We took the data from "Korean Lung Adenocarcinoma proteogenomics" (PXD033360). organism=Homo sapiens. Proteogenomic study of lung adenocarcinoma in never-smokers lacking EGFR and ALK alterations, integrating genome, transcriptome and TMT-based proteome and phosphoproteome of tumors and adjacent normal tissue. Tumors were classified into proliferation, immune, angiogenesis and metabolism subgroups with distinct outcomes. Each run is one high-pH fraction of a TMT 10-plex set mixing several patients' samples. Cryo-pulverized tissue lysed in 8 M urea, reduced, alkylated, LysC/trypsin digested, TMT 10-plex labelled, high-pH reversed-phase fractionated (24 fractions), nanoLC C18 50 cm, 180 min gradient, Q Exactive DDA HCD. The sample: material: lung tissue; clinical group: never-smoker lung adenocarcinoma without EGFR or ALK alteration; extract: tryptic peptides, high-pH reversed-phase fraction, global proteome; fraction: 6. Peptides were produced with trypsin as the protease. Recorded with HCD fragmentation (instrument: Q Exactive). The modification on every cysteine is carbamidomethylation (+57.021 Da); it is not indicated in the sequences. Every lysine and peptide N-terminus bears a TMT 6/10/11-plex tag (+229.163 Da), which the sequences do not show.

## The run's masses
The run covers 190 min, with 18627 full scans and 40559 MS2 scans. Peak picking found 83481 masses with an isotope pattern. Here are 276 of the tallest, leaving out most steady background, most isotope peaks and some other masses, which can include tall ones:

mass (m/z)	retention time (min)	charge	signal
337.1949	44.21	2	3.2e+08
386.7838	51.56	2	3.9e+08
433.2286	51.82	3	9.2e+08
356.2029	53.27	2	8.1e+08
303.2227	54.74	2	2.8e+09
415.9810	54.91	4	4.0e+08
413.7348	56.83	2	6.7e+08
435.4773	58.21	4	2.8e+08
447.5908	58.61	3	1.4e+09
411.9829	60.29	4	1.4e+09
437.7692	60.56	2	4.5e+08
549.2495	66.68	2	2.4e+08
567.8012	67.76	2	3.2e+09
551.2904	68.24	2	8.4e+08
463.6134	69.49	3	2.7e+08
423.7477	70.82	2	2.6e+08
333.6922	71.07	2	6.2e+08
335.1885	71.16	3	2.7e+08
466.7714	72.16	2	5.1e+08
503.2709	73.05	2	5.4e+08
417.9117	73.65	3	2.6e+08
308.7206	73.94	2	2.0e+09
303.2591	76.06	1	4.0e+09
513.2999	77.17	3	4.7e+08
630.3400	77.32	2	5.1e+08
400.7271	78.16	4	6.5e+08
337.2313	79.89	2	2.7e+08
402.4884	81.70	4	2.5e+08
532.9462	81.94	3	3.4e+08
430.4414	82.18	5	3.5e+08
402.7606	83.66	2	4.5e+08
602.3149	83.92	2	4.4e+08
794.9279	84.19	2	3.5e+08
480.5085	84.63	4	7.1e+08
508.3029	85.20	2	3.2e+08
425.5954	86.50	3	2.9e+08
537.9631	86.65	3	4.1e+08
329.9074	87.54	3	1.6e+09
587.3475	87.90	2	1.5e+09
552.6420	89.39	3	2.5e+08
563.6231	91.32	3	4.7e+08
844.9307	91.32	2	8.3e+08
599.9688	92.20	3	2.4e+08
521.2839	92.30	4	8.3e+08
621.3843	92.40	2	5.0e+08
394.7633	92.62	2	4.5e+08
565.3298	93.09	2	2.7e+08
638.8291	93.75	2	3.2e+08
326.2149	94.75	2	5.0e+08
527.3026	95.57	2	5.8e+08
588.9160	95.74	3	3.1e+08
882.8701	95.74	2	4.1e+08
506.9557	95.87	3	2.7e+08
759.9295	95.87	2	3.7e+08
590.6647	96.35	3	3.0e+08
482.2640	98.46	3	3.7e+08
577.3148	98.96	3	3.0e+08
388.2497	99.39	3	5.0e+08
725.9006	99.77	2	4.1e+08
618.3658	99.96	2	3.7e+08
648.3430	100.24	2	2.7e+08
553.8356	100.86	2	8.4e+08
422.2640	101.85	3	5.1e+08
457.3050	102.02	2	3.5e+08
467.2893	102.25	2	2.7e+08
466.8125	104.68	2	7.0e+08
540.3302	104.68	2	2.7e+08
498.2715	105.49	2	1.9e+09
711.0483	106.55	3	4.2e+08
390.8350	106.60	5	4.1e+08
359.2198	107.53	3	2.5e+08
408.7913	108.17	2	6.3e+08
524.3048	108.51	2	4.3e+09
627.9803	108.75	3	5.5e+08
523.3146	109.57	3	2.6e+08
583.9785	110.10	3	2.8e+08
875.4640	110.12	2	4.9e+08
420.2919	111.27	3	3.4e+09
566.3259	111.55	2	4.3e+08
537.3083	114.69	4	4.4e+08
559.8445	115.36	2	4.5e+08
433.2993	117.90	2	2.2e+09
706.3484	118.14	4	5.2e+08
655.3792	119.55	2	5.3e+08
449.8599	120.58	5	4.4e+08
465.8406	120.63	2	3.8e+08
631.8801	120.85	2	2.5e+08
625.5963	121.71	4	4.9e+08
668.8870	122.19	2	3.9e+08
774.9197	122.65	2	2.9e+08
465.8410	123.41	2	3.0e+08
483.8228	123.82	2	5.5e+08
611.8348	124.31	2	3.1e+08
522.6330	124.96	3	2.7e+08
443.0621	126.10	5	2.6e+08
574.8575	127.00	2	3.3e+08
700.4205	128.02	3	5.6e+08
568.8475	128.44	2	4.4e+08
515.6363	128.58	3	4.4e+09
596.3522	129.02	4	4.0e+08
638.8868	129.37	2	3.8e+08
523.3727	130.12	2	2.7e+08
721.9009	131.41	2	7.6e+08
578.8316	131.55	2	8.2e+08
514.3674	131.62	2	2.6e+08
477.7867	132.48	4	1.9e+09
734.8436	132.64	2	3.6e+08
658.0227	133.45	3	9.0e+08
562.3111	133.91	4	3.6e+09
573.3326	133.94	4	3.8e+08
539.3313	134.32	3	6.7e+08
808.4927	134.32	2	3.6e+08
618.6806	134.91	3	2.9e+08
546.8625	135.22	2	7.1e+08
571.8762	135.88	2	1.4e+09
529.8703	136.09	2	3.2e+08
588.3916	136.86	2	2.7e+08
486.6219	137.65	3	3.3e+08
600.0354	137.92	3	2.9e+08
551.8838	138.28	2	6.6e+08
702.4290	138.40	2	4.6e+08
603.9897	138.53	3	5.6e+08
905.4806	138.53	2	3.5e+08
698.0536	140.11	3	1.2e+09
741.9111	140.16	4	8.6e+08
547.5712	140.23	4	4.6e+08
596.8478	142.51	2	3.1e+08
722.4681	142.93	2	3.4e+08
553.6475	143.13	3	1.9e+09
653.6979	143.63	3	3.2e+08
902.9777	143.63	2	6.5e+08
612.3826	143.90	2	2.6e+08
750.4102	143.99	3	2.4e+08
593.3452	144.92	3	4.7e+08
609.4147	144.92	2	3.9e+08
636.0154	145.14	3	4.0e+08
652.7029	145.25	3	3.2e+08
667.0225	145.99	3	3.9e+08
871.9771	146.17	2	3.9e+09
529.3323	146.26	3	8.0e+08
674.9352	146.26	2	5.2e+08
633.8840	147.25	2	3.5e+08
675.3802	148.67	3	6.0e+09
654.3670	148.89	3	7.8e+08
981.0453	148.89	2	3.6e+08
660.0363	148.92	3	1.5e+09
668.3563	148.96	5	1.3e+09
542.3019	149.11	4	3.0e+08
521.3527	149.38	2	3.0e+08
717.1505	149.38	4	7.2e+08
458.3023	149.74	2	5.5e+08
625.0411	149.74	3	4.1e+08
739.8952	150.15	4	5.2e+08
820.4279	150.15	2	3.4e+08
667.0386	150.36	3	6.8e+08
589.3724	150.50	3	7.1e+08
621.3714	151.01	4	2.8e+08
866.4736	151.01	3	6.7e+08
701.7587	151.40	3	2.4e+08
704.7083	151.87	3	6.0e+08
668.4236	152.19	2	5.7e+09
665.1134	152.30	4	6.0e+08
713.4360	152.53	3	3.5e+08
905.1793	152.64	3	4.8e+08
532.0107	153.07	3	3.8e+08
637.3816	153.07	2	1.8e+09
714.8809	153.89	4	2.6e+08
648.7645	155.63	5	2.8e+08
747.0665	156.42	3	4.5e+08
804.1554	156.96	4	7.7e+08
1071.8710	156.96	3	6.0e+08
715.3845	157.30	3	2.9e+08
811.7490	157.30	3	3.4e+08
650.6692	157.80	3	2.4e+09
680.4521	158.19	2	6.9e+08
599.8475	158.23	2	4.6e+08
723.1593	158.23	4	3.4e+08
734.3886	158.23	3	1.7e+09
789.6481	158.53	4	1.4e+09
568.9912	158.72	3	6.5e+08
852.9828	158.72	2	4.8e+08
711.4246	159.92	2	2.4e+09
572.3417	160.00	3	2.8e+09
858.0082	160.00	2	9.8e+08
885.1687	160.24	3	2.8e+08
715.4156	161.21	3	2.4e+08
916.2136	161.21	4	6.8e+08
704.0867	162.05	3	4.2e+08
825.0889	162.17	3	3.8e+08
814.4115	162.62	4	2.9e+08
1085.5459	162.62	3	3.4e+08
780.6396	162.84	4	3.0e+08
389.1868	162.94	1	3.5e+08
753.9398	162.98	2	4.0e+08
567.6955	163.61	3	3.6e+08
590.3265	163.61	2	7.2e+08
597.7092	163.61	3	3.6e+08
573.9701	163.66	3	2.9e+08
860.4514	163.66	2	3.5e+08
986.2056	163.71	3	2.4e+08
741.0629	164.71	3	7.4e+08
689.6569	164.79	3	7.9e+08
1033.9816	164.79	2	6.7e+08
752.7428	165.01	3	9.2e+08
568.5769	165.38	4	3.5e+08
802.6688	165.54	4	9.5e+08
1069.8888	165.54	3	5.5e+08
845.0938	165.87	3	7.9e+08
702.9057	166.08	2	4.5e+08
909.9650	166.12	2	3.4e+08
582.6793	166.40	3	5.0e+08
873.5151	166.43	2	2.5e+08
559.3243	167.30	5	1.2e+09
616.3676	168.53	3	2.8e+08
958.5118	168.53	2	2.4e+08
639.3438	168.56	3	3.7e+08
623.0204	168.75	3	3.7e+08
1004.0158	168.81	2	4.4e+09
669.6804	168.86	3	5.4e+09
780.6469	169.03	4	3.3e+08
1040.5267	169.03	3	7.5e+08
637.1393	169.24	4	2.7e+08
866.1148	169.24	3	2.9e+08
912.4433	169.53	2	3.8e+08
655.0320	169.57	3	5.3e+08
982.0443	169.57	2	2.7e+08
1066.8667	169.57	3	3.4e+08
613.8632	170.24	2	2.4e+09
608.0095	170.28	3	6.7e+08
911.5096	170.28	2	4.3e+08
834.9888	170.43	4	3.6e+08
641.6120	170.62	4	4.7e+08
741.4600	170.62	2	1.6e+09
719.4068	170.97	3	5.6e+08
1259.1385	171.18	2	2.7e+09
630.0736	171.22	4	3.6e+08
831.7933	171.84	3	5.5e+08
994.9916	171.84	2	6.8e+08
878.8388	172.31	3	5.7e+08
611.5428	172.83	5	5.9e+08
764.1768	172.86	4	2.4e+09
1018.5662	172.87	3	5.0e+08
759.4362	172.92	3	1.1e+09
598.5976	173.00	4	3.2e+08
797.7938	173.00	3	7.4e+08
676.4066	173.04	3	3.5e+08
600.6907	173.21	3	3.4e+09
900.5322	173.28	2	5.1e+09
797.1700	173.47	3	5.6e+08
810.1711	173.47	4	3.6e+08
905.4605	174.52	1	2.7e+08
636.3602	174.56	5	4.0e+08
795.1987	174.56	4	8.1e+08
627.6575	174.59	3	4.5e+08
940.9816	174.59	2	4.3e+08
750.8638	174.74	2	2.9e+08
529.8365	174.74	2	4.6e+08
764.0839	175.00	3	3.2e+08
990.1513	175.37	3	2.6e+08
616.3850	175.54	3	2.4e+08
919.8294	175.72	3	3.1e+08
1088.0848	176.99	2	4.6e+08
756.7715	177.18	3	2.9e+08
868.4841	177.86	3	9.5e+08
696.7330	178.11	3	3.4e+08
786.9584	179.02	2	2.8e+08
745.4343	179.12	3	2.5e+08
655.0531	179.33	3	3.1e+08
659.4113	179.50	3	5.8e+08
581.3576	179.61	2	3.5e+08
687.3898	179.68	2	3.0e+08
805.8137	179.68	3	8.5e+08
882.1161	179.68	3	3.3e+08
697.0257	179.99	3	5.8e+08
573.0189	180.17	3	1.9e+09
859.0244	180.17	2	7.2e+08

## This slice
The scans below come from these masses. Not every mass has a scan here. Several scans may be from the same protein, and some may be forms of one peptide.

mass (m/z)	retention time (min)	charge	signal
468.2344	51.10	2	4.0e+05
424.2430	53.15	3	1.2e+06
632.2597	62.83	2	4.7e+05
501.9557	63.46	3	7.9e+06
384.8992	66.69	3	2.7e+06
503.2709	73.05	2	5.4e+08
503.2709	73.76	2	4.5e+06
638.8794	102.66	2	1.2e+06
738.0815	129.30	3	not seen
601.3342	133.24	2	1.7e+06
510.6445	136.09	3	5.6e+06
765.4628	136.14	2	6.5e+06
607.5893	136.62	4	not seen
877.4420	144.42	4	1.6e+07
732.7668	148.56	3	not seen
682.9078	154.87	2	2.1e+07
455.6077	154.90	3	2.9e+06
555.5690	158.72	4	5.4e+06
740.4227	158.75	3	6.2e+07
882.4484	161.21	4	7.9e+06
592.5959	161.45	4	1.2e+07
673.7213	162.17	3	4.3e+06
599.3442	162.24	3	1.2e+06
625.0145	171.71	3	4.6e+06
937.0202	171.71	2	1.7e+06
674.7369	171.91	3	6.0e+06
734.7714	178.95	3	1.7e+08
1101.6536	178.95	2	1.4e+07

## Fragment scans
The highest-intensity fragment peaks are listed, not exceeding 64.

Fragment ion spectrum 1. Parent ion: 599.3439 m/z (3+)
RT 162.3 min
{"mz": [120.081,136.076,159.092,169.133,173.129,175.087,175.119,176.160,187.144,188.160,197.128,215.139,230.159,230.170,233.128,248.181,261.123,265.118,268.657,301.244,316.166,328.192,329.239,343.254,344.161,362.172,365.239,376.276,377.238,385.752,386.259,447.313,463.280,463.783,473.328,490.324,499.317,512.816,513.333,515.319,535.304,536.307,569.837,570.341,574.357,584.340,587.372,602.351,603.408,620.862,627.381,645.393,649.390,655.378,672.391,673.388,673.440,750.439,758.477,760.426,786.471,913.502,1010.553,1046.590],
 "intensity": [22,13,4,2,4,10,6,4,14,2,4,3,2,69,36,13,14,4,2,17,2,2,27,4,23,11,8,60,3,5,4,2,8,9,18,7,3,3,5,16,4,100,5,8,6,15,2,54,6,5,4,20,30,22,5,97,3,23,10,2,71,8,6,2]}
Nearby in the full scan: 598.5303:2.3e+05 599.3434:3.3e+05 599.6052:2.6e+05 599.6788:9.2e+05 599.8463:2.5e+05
Interpreted peaks: 376.276 y(1), 536.307 y(2), 268.657 y(2)²⁺, 649.390 y(3), 750.439 y(4), 913.502 y(5), 1010.553 y(6), 329.239 b(1), 515.319 b(2), 602.351 b(3), 673.388 b(4), 786.471 b(5), 1046.590 b(7), 584.340 b(3)-H2O, 655.378 b(4)-H2O, 301.244 a(1), 574.357 a(3), 645.393 a(4), 758.477 a(5), 187.144 TI-CO internal, 197.128 TI-H2O internal, 215.139 TI internal, 233.128 PY-CO internal, 261.123 PY internal, 265.118 YT internal, 344.161 PYT-H2O internal, 362.172 PYT internal, 136.076 Y immonium, 159.092 W immonium, 230.170 cleaved tag
Candidate: VWSALPYTICK, probability 99%
Protein: Glypican-6 (GPC6, Q9Y625)

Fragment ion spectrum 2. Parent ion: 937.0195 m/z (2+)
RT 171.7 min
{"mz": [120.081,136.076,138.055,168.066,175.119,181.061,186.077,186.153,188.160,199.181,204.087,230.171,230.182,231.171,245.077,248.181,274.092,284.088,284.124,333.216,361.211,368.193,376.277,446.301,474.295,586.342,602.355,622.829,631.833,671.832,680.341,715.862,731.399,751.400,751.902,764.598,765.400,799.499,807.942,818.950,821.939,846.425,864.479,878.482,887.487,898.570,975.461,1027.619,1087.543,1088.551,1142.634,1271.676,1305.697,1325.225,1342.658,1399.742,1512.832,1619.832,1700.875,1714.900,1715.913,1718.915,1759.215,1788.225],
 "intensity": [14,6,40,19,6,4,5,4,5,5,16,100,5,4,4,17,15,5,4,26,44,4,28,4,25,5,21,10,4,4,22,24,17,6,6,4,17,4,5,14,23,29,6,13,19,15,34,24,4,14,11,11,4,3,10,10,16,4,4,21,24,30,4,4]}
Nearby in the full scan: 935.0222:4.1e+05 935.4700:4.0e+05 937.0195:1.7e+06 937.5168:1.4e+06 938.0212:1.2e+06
Interpreted peaks: 231.171 y(2), 898.570 y(8), 1027.619 y(9), 1142.634 y(10), 1271.676 y(11), 1399.742 y(12), 1512.832 y(13), 361.211 b(1), 474.295 b(2), 602.355 b(3), 731.399 b(4), 846.425 b(5), 975.461 b(6), 1088.551 b(7), 622.829 b(8)²⁺, 680.341 b(9)²⁺, 715.862 b(10)²⁺, 765.400 b(11)²⁺, 821.939 b(12)²⁺, 878.482 b(13)²⁺, 1342.658 b(9)-NH3, 671.832 b(9)-NH3²⁺, 333.216 a(1), 446.301 a(2), 245.077 ED internal, 230.171 cleaved tag
Candidate: MLQEDELRDAVLLV, probability 99%
Protein: ADP-ribosylation factor 5 (ARF5, P84085)

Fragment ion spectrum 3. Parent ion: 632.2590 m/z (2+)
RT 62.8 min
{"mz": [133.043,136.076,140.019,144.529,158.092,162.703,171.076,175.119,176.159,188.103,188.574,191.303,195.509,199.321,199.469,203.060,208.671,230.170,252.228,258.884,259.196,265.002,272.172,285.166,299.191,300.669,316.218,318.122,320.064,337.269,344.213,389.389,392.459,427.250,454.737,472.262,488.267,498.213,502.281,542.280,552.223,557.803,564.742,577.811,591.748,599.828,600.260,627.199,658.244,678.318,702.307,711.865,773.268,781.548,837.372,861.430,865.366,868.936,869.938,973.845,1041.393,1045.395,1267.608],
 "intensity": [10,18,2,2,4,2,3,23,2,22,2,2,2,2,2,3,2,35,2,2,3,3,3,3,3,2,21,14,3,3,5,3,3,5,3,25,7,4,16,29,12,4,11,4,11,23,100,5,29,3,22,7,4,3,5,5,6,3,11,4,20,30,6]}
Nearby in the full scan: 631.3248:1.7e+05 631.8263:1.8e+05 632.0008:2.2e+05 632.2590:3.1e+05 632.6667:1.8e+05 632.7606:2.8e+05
Interpreted peaks: 175.119 y(1), 498.213 y(3), 658.244 y(4), 773.268 y(5), 344.213 b(1), 158.092 y(1)-NH3, 318.122 y(2)-NH3, 427.250 b(2)-CH4SO, 542.280 b(3)-CH4SO, 702.307 b(4)-CH4SO, 865.366 b(5)-CH4SO, 316.218 a(1), 600.260 precursor-CH4SO²⁺, 133.043 C(cam) immonium, 136.076 Y immonium, 230.170 cleaved tag
Candidate: NM(+15.99)DCYCR, probability 99%
Protein: Neutrophil defensin 3 (DEFA3, P59666)

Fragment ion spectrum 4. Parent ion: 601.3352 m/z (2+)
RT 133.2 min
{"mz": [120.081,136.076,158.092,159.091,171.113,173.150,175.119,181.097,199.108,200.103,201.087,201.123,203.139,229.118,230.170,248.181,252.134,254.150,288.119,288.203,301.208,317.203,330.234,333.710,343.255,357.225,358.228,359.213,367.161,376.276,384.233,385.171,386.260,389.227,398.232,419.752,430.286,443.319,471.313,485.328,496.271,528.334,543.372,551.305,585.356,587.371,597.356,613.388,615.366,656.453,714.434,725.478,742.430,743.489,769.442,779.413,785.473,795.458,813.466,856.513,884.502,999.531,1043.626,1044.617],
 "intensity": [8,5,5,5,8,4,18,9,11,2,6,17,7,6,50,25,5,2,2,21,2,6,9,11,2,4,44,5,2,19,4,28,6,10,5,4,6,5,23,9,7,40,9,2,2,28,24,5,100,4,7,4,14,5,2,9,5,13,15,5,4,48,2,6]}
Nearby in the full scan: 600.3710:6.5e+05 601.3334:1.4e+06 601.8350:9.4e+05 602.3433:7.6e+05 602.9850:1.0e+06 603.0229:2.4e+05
Interpreted peaks: 203.139 y(2), 358.228 b(1), 471.313 b(2), 528.334 b(3), 615.366 b(4), 813.466 b(6), 884.502 b(7), 999.531 b(8), 597.356 b(4)-H2O, 795.458 b(6)-H2O, 330.234 a(1), 443.319 a(2), 587.371 a(4), 785.473 a(6), 856.513 a(7), 171.113 LG internal, 181.097 PT-H2O internal, 199.108 PT internal, 201.123 DL-CO internal, 229.118 DL internal, 288.119 TAD internal, 385.171 PTAD internal, 230.170 cleaved tag
Candidate: QLGSPTADLA, probability 99%
Protein: Signal-induced proliferation-associated protein 1 (SIPA1, Q96FS4)

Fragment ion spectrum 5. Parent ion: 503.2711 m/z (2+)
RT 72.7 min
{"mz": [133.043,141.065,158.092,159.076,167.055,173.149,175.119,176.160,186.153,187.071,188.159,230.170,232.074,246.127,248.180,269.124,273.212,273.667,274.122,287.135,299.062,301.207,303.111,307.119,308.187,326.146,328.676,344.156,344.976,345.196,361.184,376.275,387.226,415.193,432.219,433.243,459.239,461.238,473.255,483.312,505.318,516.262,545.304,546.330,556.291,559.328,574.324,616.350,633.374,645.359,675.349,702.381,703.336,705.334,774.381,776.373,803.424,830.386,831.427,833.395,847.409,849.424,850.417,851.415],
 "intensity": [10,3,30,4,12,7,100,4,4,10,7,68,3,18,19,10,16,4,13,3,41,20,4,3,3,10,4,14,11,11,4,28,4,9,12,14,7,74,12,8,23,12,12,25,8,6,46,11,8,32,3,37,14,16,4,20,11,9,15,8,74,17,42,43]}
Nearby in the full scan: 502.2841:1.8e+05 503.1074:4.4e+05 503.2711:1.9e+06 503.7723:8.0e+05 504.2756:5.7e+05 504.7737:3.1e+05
Interpreted peaks: 175.119 y(1), 361.184 y(3), 432.219 y(4), 545.304 y(5), 705.334 y(6), 301.207 b(1), 461.238 b(2), 574.324 b(3), 645.359 b(4), 702.381 b(5), 831.427 b(6), 158.092 y(1)-NH3, 287.135 y(2)-NH3, 344.156 y(3)-NH3, 415.193 y(4)-NH3, 273.212 a(1), 433.243 a(2), 546.330 a(3), 803.424 a(6), 159.076 GE-CO internal, 187.071 GE internal, 246.127 CI-CO internal, 274.122 CI internal, 133.043 C(cam) immonium, 230.170 cleaved tag
Candidate: ACIAGER, probability 99%
Protein: Neutrophil defensin 3 (DEFA3, P59666) (or a close relative)

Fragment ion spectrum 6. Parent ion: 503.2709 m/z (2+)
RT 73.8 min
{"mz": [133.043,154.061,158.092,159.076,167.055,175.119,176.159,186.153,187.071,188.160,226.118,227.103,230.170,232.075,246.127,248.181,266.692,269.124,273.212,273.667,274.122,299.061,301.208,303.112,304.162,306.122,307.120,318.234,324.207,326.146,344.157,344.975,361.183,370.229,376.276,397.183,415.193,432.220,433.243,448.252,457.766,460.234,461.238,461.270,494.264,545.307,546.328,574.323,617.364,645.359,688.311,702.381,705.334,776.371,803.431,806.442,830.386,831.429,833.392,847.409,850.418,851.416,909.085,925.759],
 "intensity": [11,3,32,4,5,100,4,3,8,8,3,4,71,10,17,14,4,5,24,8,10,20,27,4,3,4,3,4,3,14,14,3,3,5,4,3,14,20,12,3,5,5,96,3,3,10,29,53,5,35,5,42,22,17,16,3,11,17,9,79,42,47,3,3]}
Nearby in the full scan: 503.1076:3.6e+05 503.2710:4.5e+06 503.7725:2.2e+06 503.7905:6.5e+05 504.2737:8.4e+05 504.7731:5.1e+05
Same precursor as scan 5. The peaks in common include that scan's b(4), b(5), b(6), y(1), y(3), y(4), y(5) and y(6).
Interpreted peaks: 175.119 y(1), 304.162 y(2), 361.183 y(3), 432.220 y(4), 545.307 y(5), 705.334 y(6), 301.208 b(1), 461.238 b(2), 574.323 b(3), 645.359 b(4), 702.381 b(5), 831.429 b(6), 158.092 y(1)-NH3, 344.157 y(3)-NH3, 415.193 y(4)-NH3, 688.311 y(6)-NH3, 273.212 a(1), 433.243 a(2), 546.328 a(3), 617.364 a(4), 803.431 a(6), 494.264 precursor-H2O²⁺, 159.076 GE-CO internal, 187.071 GE internal, 246.127 CI-CO internal, 274.122 CI internal, 133.043 C(cam) immonium, 230.170 cleaved tag
Candidate: ACIAGER, probability 99%
Protein: Neutrophil defensin 3 (DEFA3, P59666) (or a close relative)

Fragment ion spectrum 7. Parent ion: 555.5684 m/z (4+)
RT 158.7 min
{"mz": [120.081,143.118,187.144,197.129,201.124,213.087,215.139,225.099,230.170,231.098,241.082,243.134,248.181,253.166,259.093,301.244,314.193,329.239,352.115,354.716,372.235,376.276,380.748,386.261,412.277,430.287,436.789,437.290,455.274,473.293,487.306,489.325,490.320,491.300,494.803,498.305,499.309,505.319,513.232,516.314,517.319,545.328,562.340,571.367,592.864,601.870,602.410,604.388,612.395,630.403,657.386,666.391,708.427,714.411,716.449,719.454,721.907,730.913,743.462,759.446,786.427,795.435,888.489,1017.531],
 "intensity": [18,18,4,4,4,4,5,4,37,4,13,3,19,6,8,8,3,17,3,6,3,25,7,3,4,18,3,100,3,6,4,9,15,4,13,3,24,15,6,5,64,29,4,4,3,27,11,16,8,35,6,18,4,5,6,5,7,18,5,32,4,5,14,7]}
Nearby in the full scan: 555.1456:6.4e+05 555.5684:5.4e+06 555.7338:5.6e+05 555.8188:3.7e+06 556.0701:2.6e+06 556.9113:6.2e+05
Interpreted peaks: 376.276 y(1), 505.319 y(2), 253.166 y(2)²⁺, 604.388 y(3), 380.748 y(4)²⁺, 437.290 y(5)²⁺, 494.803 y(6)²⁺, 545.328 y(7)²⁺, 601.870 y(8)²⁺, 666.391 y(9)²⁺, 730.913 y(10)²⁺, 795.435 y(11)²⁺, 329.239 b(1), 430.287 b(2), 517.319 b(3), 630.403 b(4), 759.446 b(5), 888.489 b(6), 1017.531 b(7), 487.306 y(2)-H2O, 743.462 y(4)-NH3, 372.235 y(4)-NH3²⁺, 592.864 y(8)-H2O²⁺, 657.386 y(9)-H2O²⁺, 721.907 y(10)-H2O²⁺, 786.427 y(11)-H2O²⁺, 412.277 b(2)-H2O, 499.309 b(3)-H2O, 612.395 b(4)-H2O, 301.244 a(1), 489.325 a(3), 602.410 a(4), 187.144 LT-CO internal, 197.129 LT-H2O internal, 201.124 SL internal, 215.139 LT internal, 231.098 EE-CO internal, 241.082 EE-H2O internal, 243.134 LE internal, 259.093 EE internal, 498.305 LRVE internal, 230.170 cleaved tag
Candidate: VTSLEEELTDLRVEK, probability 99%
Protein: FK506-binding protein 15 (FKBP15, Q5T1M5)

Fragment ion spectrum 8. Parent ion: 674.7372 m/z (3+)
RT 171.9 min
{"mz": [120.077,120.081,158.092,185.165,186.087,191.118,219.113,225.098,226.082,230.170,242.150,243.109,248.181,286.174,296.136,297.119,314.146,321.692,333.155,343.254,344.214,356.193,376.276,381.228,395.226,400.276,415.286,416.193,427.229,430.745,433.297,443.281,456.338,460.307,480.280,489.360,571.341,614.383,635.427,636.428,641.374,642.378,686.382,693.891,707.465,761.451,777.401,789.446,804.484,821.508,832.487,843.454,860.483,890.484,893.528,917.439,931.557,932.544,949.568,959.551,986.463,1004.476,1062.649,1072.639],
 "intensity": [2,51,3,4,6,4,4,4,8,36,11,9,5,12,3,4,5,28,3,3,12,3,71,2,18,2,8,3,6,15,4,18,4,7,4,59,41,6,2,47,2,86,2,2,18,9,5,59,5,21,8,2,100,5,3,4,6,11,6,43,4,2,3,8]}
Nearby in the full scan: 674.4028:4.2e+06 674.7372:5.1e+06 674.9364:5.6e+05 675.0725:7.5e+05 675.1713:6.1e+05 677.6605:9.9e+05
Interpreted peaks: 376.276 y(1), 489.360 y(2), 636.428 y(3), 707.465 y(4), 821.508 y(5), 949.568 y(6), 1062.649 y(7), 344.214 b(1), 443.281 b(2), 571.341 b(3), 642.378 b(4), 789.446 b(5), 860.483 b(6), 959.551 b(7), 1072.639 b(8), 804.484 y(5)-NH3, 932.544 y(6)-NH3, 843.454 b(6)-NH3, 415.286 a(2), 614.383 a(4), 761.451 a(5), 832.487 a(6), 931.557 a(7), 158.092 NA-CO internal, 186.087 NA internal, 191.118 AF-CO internal, 219.113 AF internal, 242.150 LQ internal, 243.109 QN internal, 314.146 QNA internal, 333.155 NAF internal, 356.193 LQN internal, 427.229 LQNA internal, 120.081 F immonium, 230.170 cleaved tag
Candidate: NVQAFAVLQNAFLK isolated at M+1, probability 99%
Protein: WD repeat and FYVE domain-containing protein 3 (WDFY3, Q8IZQ1)

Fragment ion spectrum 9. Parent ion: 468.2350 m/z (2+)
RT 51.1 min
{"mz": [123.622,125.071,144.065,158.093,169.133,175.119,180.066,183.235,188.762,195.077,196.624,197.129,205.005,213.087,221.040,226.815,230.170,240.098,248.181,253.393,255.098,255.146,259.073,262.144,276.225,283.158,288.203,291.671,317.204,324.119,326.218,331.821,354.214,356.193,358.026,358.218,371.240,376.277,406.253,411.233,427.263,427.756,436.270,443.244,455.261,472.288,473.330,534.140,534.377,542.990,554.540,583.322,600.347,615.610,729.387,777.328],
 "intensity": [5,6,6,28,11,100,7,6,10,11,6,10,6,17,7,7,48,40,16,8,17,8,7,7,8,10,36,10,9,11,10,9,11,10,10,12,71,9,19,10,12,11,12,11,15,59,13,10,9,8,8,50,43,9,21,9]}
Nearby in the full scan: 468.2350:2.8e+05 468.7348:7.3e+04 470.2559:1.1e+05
Interpreted peaks: -
Candidate: no confident match

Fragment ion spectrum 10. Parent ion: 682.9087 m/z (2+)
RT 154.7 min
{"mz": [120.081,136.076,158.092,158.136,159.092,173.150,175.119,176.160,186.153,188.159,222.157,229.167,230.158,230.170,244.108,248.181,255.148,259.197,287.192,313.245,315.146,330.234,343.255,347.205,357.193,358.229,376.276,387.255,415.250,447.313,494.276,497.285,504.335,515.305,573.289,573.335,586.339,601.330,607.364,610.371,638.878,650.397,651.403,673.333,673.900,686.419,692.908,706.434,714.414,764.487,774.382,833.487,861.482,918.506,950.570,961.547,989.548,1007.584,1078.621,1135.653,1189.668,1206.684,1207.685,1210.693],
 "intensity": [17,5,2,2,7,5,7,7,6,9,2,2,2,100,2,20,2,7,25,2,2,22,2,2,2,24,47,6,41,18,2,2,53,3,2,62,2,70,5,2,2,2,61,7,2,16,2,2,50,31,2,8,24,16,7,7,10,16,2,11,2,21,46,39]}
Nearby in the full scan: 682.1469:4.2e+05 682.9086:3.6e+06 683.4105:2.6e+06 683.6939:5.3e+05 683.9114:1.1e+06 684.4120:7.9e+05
Interpreted peaks: 376.276 y(1), 447.313 y(2), 504.335 y(3), 651.403 y(4), 764.487 y(5), 950.570 y(6), 1007.584 y(7), 1078.621 y(8), 287.192 b(1), 358.229 b(2), 415.250 b(3), 601.330 b(4), 714.414 b(5), 861.482 b(6), 918.506 b(7), 989.548 b(8), 259.197 a(1), 330.234 a(2), 387.255 a(3), 573.335 a(4), 686.419 a(5), 833.487 a(6), 961.547 a(8), 673.900 precursor-H2O²⁺, 244.108 GW internal, 315.146 AGW internal, 357.193 GWL internal, 120.081 F immonium, 159.092 W immonium, 230.170 cleaved tag
Candidate: GAGWLFGAK, probability 99%
Protein: Serine/threonine-protein phosphatase 6 catalytic subunit (PPP6C, O00743)

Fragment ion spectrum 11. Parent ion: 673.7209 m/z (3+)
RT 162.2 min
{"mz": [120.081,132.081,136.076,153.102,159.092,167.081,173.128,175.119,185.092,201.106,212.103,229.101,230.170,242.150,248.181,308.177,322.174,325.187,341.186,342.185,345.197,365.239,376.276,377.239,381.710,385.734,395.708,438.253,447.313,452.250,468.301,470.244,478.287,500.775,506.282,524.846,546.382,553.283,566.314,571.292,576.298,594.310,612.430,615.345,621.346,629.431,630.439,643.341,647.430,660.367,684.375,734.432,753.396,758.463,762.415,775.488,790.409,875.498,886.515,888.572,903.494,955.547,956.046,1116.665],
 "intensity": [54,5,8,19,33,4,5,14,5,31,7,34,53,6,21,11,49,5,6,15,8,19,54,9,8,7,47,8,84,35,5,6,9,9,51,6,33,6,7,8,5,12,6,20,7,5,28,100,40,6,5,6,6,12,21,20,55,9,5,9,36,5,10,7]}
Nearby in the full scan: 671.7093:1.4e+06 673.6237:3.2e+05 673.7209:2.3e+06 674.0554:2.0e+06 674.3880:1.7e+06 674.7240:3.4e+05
Interpreted peaks: 376.276 y(1), 447.313 y(2), 546.382 y(3), 647.430 y(4), 775.488 y(5), 888.572 y(6), 1116.665 y(8), 377.239 b(1), 506.282 b(2), 643.341 b(3), 322.174 b(3)²⁺, 790.409 b(4), 395.708 b(4)²⁺, 903.494 b(5), 452.250 b(5)²⁺, 500.775 b(6)²⁺, 758.463 y(5)-NH3, 478.287 a(2), 615.345 a(3), 762.415 a(4), 875.498 a(5), 201.106 PM-CO internal, 229.101 PM internal, 242.150 LQ internal, 342.185 LPM internal, 470.244 PMLQ internal, 571.292 PMLQT internal, 120.081 F immonium, 230.170 cleaved tag
Candidate: FEHFLPMLQTVAK, probability 99%
Protein: Myosin light polypeptide 6 (MYL6, P60660)

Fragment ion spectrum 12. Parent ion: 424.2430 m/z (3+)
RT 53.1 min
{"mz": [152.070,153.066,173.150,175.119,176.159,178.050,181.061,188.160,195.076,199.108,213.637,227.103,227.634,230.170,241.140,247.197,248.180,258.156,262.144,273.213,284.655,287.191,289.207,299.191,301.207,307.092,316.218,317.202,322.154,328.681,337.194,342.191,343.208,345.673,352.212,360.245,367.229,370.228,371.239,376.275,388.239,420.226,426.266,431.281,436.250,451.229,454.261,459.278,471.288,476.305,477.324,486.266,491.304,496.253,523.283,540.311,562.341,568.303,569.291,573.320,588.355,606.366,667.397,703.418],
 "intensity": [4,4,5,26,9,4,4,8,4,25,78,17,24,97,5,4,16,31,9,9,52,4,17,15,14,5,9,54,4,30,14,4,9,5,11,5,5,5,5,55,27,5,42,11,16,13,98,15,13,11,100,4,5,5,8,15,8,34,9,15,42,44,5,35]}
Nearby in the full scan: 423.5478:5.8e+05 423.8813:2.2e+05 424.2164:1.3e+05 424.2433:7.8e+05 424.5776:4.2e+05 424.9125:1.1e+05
Interpreted peaks: 376.275 y(1), 477.324 y(2), 606.366 y(3), 703.418 y(4), 352.212 y(4)²⁺, 317.202 b(1), 454.261 b(2), 227.634 b(2)²⁺, 568.303 b(3), 284.655 b(3)²⁺, 588.355 y(3)-H2O, 343.208 y(4)-H2O²⁺, 436.250 b(2)-H2O, 289.207 a(1), 426.266 a(2), 540.311 a(3), 199.108 PE-CO internal, 227.103 PE internal, 230.170 cleaved tag
Candidate: SHNPETK, probability 99%
Protein: Large ribosomal subunit protein uL2 (RPL8, P62917)

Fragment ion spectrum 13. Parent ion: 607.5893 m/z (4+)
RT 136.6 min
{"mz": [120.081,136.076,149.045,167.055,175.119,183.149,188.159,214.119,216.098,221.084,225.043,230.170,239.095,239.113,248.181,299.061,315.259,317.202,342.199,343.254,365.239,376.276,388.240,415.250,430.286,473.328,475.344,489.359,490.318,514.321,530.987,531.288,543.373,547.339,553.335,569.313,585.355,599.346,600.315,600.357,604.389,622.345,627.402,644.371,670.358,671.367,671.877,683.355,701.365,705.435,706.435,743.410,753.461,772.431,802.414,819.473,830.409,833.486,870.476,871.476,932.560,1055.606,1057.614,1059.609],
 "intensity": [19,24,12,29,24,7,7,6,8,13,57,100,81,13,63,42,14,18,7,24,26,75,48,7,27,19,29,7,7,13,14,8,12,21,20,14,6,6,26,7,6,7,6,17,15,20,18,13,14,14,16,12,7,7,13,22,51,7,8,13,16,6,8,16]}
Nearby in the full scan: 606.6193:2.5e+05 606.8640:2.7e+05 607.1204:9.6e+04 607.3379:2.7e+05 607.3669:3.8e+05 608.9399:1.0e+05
Interpreted peaks: 376.276 y(1), 475.344 y(2), 604.389 y(3), 705.435 y(4), 819.473 y(5), 932.560 y(6), 317.202 b(1), 388.240 b(2), 600.315 b(4), 701.365 b(5), 830.409 b(6), 683.355 b(5)-H2O, 802.414 a(6), 342.199 ELV internal, 230.170 cleaved tag, 706.435 y(4) isotope
Candidate: SAPDTELVNVTHLNTEVK isolated at M+2, probability 95%
Protein: Cyclin-dependent kinase 12 (CDK12, Q9NYV4)

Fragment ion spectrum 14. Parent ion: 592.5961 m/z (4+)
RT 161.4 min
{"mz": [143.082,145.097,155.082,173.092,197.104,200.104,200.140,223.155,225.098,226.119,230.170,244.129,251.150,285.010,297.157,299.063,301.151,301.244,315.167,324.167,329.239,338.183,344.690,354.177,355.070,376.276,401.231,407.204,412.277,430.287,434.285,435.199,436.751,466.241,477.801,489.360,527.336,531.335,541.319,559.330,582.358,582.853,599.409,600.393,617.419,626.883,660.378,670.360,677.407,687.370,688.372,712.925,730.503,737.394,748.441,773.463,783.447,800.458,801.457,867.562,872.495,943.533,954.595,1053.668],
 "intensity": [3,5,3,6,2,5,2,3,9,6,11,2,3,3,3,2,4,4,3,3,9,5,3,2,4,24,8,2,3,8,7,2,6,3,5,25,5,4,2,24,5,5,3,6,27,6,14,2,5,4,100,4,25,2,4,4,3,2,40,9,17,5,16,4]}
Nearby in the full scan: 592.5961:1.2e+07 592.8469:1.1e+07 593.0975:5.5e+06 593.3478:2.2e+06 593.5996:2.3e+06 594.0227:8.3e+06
Interpreted peaks: 376.276 y(1), 489.360 y(2), 617.419 y(3), 730.503 y(4), 867.562 y(5), 434.285 y(5)²⁺, 954.595 y(6), 477.801 y(6)²⁺, 1053.668 y(7), 527.336 y(7)²⁺, 626.883 y(9)²⁺, 677.407 y(10)²⁺, 712.925 y(11)²⁺, 748.441 y(12)²⁺, 329.239 b(1), 430.287 b(2), 559.330 b(3), 688.372 b(4), 801.457 b(5), 872.495 b(6), 943.533 b(7), 599.409 y(3)-H2O, 600.393 y(3)-NH3, 582.358 y(8)-H2O²⁺, 582.853 y(8)-NH3²⁺, 412.277 b(2)-H2O, 541.319 b(3)-H2O, 670.360 b(4)-H2O, 783.447 b(5)-H2O, 301.244 a(1), 531.335 a(3), 660.378 a(4), 773.463 a(5), 143.082 AA internal, 145.097 AT-CO internal, 155.082 AT-H2O internal, 173.092 AT internal, 197.104 SH-CO internal, 200.104 AQ internal, 223.155 HL-CO internal, 225.098 SH internal, 226.119 AAT-H2O internal, 244.129 AAT internal, 251.150 HL internal, 297.157 QVS-H2O internal, 301.151 TAQ internal, 315.167 QVS internal, 324.167 VSH internal, 338.183 SHL internal, 466.241 SHLQ internal, 230.170 cleaved tag
Candidate: VTEELAAATAQVSHLQLK, probability 99%
Protein: FK506-binding protein 15 (FKBP15, Q5T1M5)

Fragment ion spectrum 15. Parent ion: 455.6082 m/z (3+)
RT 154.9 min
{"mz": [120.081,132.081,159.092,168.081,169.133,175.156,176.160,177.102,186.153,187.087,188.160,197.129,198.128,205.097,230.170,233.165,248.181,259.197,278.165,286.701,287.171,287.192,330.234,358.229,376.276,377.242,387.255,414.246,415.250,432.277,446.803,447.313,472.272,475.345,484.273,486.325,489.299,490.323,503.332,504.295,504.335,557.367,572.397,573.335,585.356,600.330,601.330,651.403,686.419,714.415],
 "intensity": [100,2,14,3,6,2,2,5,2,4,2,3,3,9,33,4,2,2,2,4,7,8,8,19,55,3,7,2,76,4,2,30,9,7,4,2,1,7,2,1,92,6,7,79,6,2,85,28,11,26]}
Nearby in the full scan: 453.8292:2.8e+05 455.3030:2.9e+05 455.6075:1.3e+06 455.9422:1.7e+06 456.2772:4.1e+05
Same neutral mass as scan 10, in a different charge state and at about the same time. Recurring here: that scan's b(2), b(3), b(4), b(5), y(1), y(2), y(3) and y(4).
Interpreted peaks: 376.276 y(1), 447.313 y(2), 504.335 y(3), 651.403 y(4), 504.295 y(7)²⁺, 287.192 b(1), 358.229 b(2), 415.250 b(3), 601.330 b(4), 714.415 b(5), 486.325 y(3)-H2O, 259.197 a(1), 330.234 a(2), 387.255 a(3), 573.335 a(4), 686.419 a(5), 177.102 FG-CO internal, 205.097 FG internal, 120.081 F immonium, 159.092 W immonium, 230.170 cleaved tag
Candidate: GAGWLFGAK, probability 99%
Protein: Serine/threonine-protein phosphatase 6 catalytic subunit (PPP6C, O00743)

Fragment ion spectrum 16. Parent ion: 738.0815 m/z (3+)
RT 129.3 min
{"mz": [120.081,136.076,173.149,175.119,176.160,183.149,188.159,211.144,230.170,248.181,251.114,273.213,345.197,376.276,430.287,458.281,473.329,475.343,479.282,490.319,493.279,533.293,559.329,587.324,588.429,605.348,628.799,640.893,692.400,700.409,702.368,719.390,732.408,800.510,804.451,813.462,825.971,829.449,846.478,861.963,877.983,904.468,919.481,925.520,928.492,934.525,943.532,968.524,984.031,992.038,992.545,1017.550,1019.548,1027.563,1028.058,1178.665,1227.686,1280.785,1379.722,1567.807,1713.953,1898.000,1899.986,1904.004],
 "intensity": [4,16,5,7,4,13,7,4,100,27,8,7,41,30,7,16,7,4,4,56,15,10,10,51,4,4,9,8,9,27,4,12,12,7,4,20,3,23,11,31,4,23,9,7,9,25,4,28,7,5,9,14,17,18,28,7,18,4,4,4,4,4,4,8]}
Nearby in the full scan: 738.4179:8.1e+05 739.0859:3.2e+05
Interpreted peaks: 376.276 y(1), 490.319 y(2), 605.348 y(3), 719.390 y(4), 904.468 y(6), 1017.550 y(7), 1227.686 y(9), 692.400 y(10)²⁺, 813.462 y(12)²⁺, 877.983 y(13)²⁺, 934.525 y(14)²⁺, 345.197 b(1), 458.281 b(2), 587.324 b(3), 700.409 b(4), 829.449 b(5), 493.279 b(6)²⁺, 804.451 b(12)²⁺, 861.963 b(13)²⁺, 702.368 y(4)-NH3, 925.520 y(14)-H2O²⁺, 968.524 b(6)-NH3, 533.293 b(7)-NH3²⁺, 1178.665 b(8)-NH3, 430.287 a(2), 559.329 a(3), 732.408 precursor-NH3³⁺, 183.149 PI-CO internal, 211.144 PI internal, 230.170 cleaved tag
Candidate: DLEIERPILGQNDNK, probability 99%
Protein: Protein NDRG3 (NDRG3, Q9UGV2)

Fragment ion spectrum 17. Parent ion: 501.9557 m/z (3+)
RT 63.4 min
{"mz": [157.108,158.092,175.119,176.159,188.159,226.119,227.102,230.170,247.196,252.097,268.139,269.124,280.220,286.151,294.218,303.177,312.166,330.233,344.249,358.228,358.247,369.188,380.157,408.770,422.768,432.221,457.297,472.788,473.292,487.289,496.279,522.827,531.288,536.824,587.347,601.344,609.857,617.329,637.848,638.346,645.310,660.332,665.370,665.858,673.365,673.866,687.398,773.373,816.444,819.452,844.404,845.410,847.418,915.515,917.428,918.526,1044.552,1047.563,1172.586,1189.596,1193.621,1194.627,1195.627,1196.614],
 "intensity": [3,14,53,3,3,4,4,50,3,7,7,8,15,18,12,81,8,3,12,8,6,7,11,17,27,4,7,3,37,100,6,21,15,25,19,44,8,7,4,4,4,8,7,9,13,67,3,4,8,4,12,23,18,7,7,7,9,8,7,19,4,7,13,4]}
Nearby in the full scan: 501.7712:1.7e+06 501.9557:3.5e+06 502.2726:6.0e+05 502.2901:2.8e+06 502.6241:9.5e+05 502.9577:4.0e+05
Interpreted peaks: 175.119 y(1), 303.177 y(2), 432.221 y(3), 531.288 y(4), 660.332 y(5), 917.428 y(7), 294.218 b(1)²⁺, 358.247 b(2)²⁺, 422.768 b(3)²⁺, 487.289 b(4)²⁺, 536.824 b(5)²⁺, 601.344 b(6)²⁺, 665.370 b(7)²⁺, 157.108 y(1)-H2O, 158.092 y(1)-NH3, 286.151 y(2)-NH3, 496.279 precursor-NH3³⁺, 230.170 cleaved tag
Candidate: KQEEVEQR, probability 99%
Protein: Protein preY, mitochondrial (PYURF, Q96I23)

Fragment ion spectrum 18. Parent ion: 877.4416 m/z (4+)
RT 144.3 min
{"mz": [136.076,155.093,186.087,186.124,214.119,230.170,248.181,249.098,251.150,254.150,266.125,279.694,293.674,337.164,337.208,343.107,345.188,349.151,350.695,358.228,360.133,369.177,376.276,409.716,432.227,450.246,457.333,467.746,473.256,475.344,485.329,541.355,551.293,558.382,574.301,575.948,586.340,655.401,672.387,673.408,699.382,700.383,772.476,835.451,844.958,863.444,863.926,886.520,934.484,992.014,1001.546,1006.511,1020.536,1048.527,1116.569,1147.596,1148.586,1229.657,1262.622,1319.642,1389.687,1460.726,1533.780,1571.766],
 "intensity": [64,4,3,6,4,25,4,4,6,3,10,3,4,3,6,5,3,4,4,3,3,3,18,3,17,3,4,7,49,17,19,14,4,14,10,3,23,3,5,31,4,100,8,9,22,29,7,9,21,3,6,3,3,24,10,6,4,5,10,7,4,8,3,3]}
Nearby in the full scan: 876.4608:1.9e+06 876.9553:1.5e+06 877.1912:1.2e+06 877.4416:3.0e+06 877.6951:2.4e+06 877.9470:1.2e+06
Interpreted peaks: 376.276 y(1), 475.344 y(2), 358.228 b(2), 473.256 b(3), 586.340 b(4), 700.383 b(5), 863.444 b(6), 934.484 b(7), 1048.527 b(8), 1147.596 b(9), 1262.622 b(10), 1319.642 b(11), 1533.780 b(13), 992.014 b(17)²⁺, 457.333 y(2)-H2O, 558.382 y(3)-CH4SO, 673.408 y(4)-CH4SO, 772.476 y(5)-CH4SO, 886.520 y(6)-CH4SO, 1001.546 y(7)-CH4SO, 1116.569 y(8)-CH4SO, 1229.657 y(9)-CH4SO, 1389.687 y(10)-CH4SO, 1460.726 y(11)-CH4SO, 672.387 a(5), 835.451 a(6), 1020.536 a(8), 186.087 AN internal, 186.124 NV-CO internal, 214.119 NV internal, 251.150 LH internal, 266.125 HQ internal, 337.164 HQA internal, 349.151 NYA internal, 360.133 QAC internal, 450.246 ALHQ internal, 136.076 Y immonium, 230.170 cleaved tag
Candidate: GADINYANVDGLTALHQACIDDNVDM(+15.99)VK, probability 99%
Protein: Protein phosphatase 1 regulatory subunit 12A (PPP1R12A, O14974)

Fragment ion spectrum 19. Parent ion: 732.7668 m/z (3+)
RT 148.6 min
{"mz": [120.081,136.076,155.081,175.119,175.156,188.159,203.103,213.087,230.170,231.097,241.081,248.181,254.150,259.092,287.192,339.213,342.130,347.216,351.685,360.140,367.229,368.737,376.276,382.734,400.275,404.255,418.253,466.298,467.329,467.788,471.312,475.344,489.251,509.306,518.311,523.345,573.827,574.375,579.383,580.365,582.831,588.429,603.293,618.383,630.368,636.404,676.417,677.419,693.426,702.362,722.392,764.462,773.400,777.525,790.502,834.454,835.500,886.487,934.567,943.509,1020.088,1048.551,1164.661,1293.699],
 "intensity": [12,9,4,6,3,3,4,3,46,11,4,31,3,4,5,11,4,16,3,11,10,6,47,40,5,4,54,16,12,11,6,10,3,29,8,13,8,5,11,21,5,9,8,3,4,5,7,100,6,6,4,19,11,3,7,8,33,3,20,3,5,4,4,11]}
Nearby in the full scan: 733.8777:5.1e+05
Interpreted peaks: 376.276 y(1), 523.345 y(2), 580.365 y(3), 677.419 y(4), 339.213 y(4)²⁺, 790.502 y(5), 367.229 b(1), 466.298 b(2), 579.383 b(3), 636.404 b(4), 693.426 b(5), 347.216 b(5)²⁺, 764.462 b(6), 382.734 b(6)²⁺, 835.500 b(7), 418.253 b(7)²⁺, 934.567 b(8), 467.788 b(8)²⁺, 518.311 b(9)²⁺, 1164.661 b(10), 582.831 b(10)²⁺, 1293.699 b(11), 509.306 b(9)-H2O²⁺, 573.827 b(10)-H2O²⁺, 155.081 PG internal, 203.103 TE-CO internal, 213.087 TE-H2O internal, 231.097 TE internal, 241.081 EE-H2O internal, 259.092 EE internal, 342.130 TEE-H2O internal, 360.140 TEE internal, 120.081 F immonium, 230.170 cleaved tag
Candidate: HVIGGAAVTEEIIPGFK, probability 99%
Protein: Pyridine nucleotide-disulfide oxidoreductase domain-containing protein 2 (PYROXD2, Q8N2H3)

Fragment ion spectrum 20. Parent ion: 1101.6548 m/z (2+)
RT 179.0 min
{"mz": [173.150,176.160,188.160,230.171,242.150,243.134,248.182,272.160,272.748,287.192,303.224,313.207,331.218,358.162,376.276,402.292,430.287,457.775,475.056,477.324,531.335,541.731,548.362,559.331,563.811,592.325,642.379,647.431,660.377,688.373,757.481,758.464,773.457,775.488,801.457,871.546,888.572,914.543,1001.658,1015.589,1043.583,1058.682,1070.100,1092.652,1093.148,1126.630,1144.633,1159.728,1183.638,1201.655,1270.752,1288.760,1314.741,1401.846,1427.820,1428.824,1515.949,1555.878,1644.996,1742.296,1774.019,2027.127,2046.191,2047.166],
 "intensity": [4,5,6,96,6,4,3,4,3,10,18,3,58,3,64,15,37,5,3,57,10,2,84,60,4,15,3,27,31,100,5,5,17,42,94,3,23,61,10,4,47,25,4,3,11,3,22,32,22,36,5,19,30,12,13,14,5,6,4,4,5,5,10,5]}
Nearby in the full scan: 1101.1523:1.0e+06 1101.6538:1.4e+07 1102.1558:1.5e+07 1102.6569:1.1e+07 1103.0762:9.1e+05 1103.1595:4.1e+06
Interpreted peaks: 376.276 y(1), 477.324 y(2), 548.362 y(3), 647.431 y(4), 775.488 y(5), 888.572 y(6), 1001.658 y(7), 1058.682 y(8), 1159.728 y(9), 1288.760 y(10), 1401.846 y(11), 331.218 b(1), 430.287 b(2), 559.331 b(3), 688.373 b(4), 801.457 b(5), 914.543 b(6), 1043.583 b(7), 1144.633 b(8), 1201.655 b(9), 1314.741 b(10), 1427.820 b(11), 1555.878 b(12), 757.481 y(5)-H2O, 758.464 y(5)-NH3, 871.546 y(6)-NH3, 1270.752 y(10)-H2O, 1126.630 b(8)-H2O, 1183.638 b(9)-H2O, 303.224 a(1), 402.292 a(2), 531.335 a(3), 660.377 a(4), 773.457 a(5), 1015.589 a(7), 1092.652 precursor-H2O²⁺, 1093.148 precursor-NH3²⁺, 242.150 IQ internal, 243.134 EL internal, 272.160 TGL internal, 358.162 VEE internal, 230.171 cleaved tag, 1428.824 b(11) isotope
Candidate: TVEELLETGLIQVATK, probability 99%
Protein: Kinectin (KTN1, Q86UP2)

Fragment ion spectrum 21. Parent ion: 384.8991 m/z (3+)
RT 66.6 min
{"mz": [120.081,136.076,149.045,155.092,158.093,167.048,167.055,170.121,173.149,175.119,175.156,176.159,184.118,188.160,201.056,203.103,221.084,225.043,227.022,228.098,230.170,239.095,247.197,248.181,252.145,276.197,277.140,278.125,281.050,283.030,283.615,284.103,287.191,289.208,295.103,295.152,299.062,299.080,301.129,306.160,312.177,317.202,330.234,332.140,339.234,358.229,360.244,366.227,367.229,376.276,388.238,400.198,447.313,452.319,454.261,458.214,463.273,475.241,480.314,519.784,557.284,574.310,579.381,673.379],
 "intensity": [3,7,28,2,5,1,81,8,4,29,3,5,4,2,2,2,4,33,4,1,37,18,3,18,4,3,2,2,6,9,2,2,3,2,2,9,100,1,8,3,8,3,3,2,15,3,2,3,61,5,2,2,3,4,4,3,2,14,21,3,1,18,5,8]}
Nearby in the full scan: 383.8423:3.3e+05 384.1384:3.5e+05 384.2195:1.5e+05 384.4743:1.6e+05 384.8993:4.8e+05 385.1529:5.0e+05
Interpreted peaks: 175.119 y(1), 312.177 y(2), 475.241 y(3), 574.310 y(4), 673.379 y(5), 367.229 b(1), 184.118 b(1)²⁺, 480.314 b(2), 579.381 b(3), 158.093 y(1)-NH3, 295.152 y(2)-NH3, 458.214 y(3)-NH3, 557.284 y(4)-NH3, 339.234 a(1), 452.319 a(2), 400.198 VYH internal, 136.076 Y immonium, 230.170 cleaved tag
Candidate: HIVVYHR, probability 99%
Protein: Carnitine O-palmitoyltransferase 1, liver isoform (CPT1A, P50416)

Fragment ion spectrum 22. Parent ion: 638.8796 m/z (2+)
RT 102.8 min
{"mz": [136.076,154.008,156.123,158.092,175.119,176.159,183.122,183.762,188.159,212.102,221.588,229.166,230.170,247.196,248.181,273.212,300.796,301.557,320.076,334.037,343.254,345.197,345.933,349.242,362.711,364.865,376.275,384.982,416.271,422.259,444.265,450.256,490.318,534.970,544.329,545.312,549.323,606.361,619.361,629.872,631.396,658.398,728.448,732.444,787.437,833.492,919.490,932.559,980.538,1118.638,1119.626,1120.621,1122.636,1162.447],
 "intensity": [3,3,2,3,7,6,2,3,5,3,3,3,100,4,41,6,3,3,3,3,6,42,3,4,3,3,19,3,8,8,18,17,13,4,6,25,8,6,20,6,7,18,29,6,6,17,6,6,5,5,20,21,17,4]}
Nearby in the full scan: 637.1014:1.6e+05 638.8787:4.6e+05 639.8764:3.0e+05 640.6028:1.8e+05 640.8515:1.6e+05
Interpreted peaks: 376.275 y(1), 490.318 y(2), 619.361 y(3), 732.444 y(4), 833.492 y(5), 932.559 y(6), 345.197 b(1), 444.265 b(2), 545.312 b(3), 658.398 b(4), 787.437 b(5), 416.271 a(2), 629.872 precursor-H2O²⁺, 230.170 cleaved tag
Candidate: DVTIENK, probability 99%
Protein: SEC14 domain and spectrin repeat-containing protein 1 (SESTD1, Q86VW0)

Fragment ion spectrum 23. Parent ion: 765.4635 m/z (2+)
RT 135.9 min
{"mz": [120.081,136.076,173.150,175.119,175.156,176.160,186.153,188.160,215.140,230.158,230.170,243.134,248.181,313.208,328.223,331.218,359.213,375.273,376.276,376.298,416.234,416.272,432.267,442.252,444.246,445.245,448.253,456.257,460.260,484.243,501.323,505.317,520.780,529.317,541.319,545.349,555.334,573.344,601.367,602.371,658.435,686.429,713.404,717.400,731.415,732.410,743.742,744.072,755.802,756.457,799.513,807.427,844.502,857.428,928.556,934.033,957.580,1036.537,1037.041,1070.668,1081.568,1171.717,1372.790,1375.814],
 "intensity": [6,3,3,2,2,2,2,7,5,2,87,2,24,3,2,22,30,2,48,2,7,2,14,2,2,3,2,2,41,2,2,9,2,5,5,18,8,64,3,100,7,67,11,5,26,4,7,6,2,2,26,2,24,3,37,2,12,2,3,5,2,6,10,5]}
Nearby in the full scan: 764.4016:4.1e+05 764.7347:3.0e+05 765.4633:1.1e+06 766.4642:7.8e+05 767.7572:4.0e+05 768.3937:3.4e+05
Interpreted peaks: 376.276 y(1), 505.317 y(2), 602.371 y(3), 731.415 y(4), 844.502 y(5), 957.580 y(6), 1070.668 y(7), 1171.717 y(8), 359.213 b(1), 460.260 b(2), 573.344 b(3), 686.429 b(4), 799.513 b(5), 928.556 b(6), 713.404 y(4)-H2O, 442.252 b(2)-H2O, 555.334 b(3)-H2O, 331.218 a(1), 432.267 a(2), 545.349 a(3), 658.435 a(4), 756.457 precursor-H2O²⁺, 215.140 TL internal, 243.134 IE internal, 328.223 TLI internal, 230.170 cleaved tag
Candidate: ETLIIEPEK, probability 99%
Protein: Protein phosphatase 1 regulatory subunit 12A (PPP1R12A, O14974)

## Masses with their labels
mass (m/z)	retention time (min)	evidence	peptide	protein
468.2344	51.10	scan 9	not assigned	-
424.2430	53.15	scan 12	SHNPETK	RPL8
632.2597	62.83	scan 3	NM(+15.99)DCYCR	DEFA3
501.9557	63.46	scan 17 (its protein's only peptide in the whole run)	KQEEVEQR	PYURF (rests on one peptide)
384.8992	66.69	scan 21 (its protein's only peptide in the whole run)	HIVVYHR	CPT1A (rests on one peptide)
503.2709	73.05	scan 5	ACIAGER	DEFA3 (or a close relative)
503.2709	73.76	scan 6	ACIAGER	DEFA3 (or a close relative)
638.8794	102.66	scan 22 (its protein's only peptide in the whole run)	DVTIENK	SESTD1 (rests on one peptide)
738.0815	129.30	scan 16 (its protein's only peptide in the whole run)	DLEIERPILGQNDNK	NDRG3 (rests on one peptide)
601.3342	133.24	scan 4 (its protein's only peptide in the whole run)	QLGSPTADLA	SIPA1 (rests on one peptide)
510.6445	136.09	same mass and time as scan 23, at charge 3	ETLIIEPEK	PPP1R12A
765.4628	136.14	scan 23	ETLIIEPEK	PPP1R12A
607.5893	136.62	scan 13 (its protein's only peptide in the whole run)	SAPDTELVNVTHLNTEVK isolated at M+2	CDK12 (rests on one peptide)
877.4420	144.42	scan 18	GADINYANVDGLTALHQACIDDNVDM(+15.99)VK	PPP1R12A
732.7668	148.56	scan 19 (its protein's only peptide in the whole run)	HVIGGAAVTEEIIPGFK	PYROXD2 (rests on one peptide)
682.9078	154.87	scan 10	GAGWLFGAK	PPP6C
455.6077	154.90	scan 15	GAGWLFGAK	PPP6C
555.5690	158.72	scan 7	VTSLEEELTDLRVEK	FKBP15
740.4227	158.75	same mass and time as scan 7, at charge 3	VTSLEEELTDLRVEK	FKBP15
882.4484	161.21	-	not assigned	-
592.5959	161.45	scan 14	VTEELAAATAQVSHLQLK	FKBP15
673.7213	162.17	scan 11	FEHFLPMLQTVAK	MYL6
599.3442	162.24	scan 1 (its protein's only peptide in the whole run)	VWSALPYTICK	GPC6 (rests on one peptide)
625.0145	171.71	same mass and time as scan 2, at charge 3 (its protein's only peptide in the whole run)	MLQEDELRDAVLLV	ARF5 (rests on one peptide)
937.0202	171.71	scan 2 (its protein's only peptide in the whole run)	MLQEDELRDAVLLV	ARF5 (rests on one peptide)
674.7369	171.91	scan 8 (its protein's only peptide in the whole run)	NVQAFAVLQNAFLK isolated at M+1	WDFY3 (rests on one peptide)
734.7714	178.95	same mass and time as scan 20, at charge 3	TVEELLETGLIQVATK	KTN1
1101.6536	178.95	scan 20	TVEELLETGLIQVATK	KTN1

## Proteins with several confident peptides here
- Scans 3, 5 and 6: 2 peptides of Neutrophil defensin 3 (DEFA3, P59666). These scans cover residues 63-69 and 72-78 of its 94 residues. 1 of the peptides could also come from a close relative.
- Scans 7 and 14: 2 peptides of FK506-binding protein 15 (FKBP15, Q5T1M5). These scans cover residues 641-658 and 722-736 of its 1219 residues.
- Scans 18 and 23: 2 peptides of Protein phosphatase 1 regulatory subunit 12A (PPP1R12A, O14974). These scans cover residues 63-90 and 321-329 of its 1030 residues.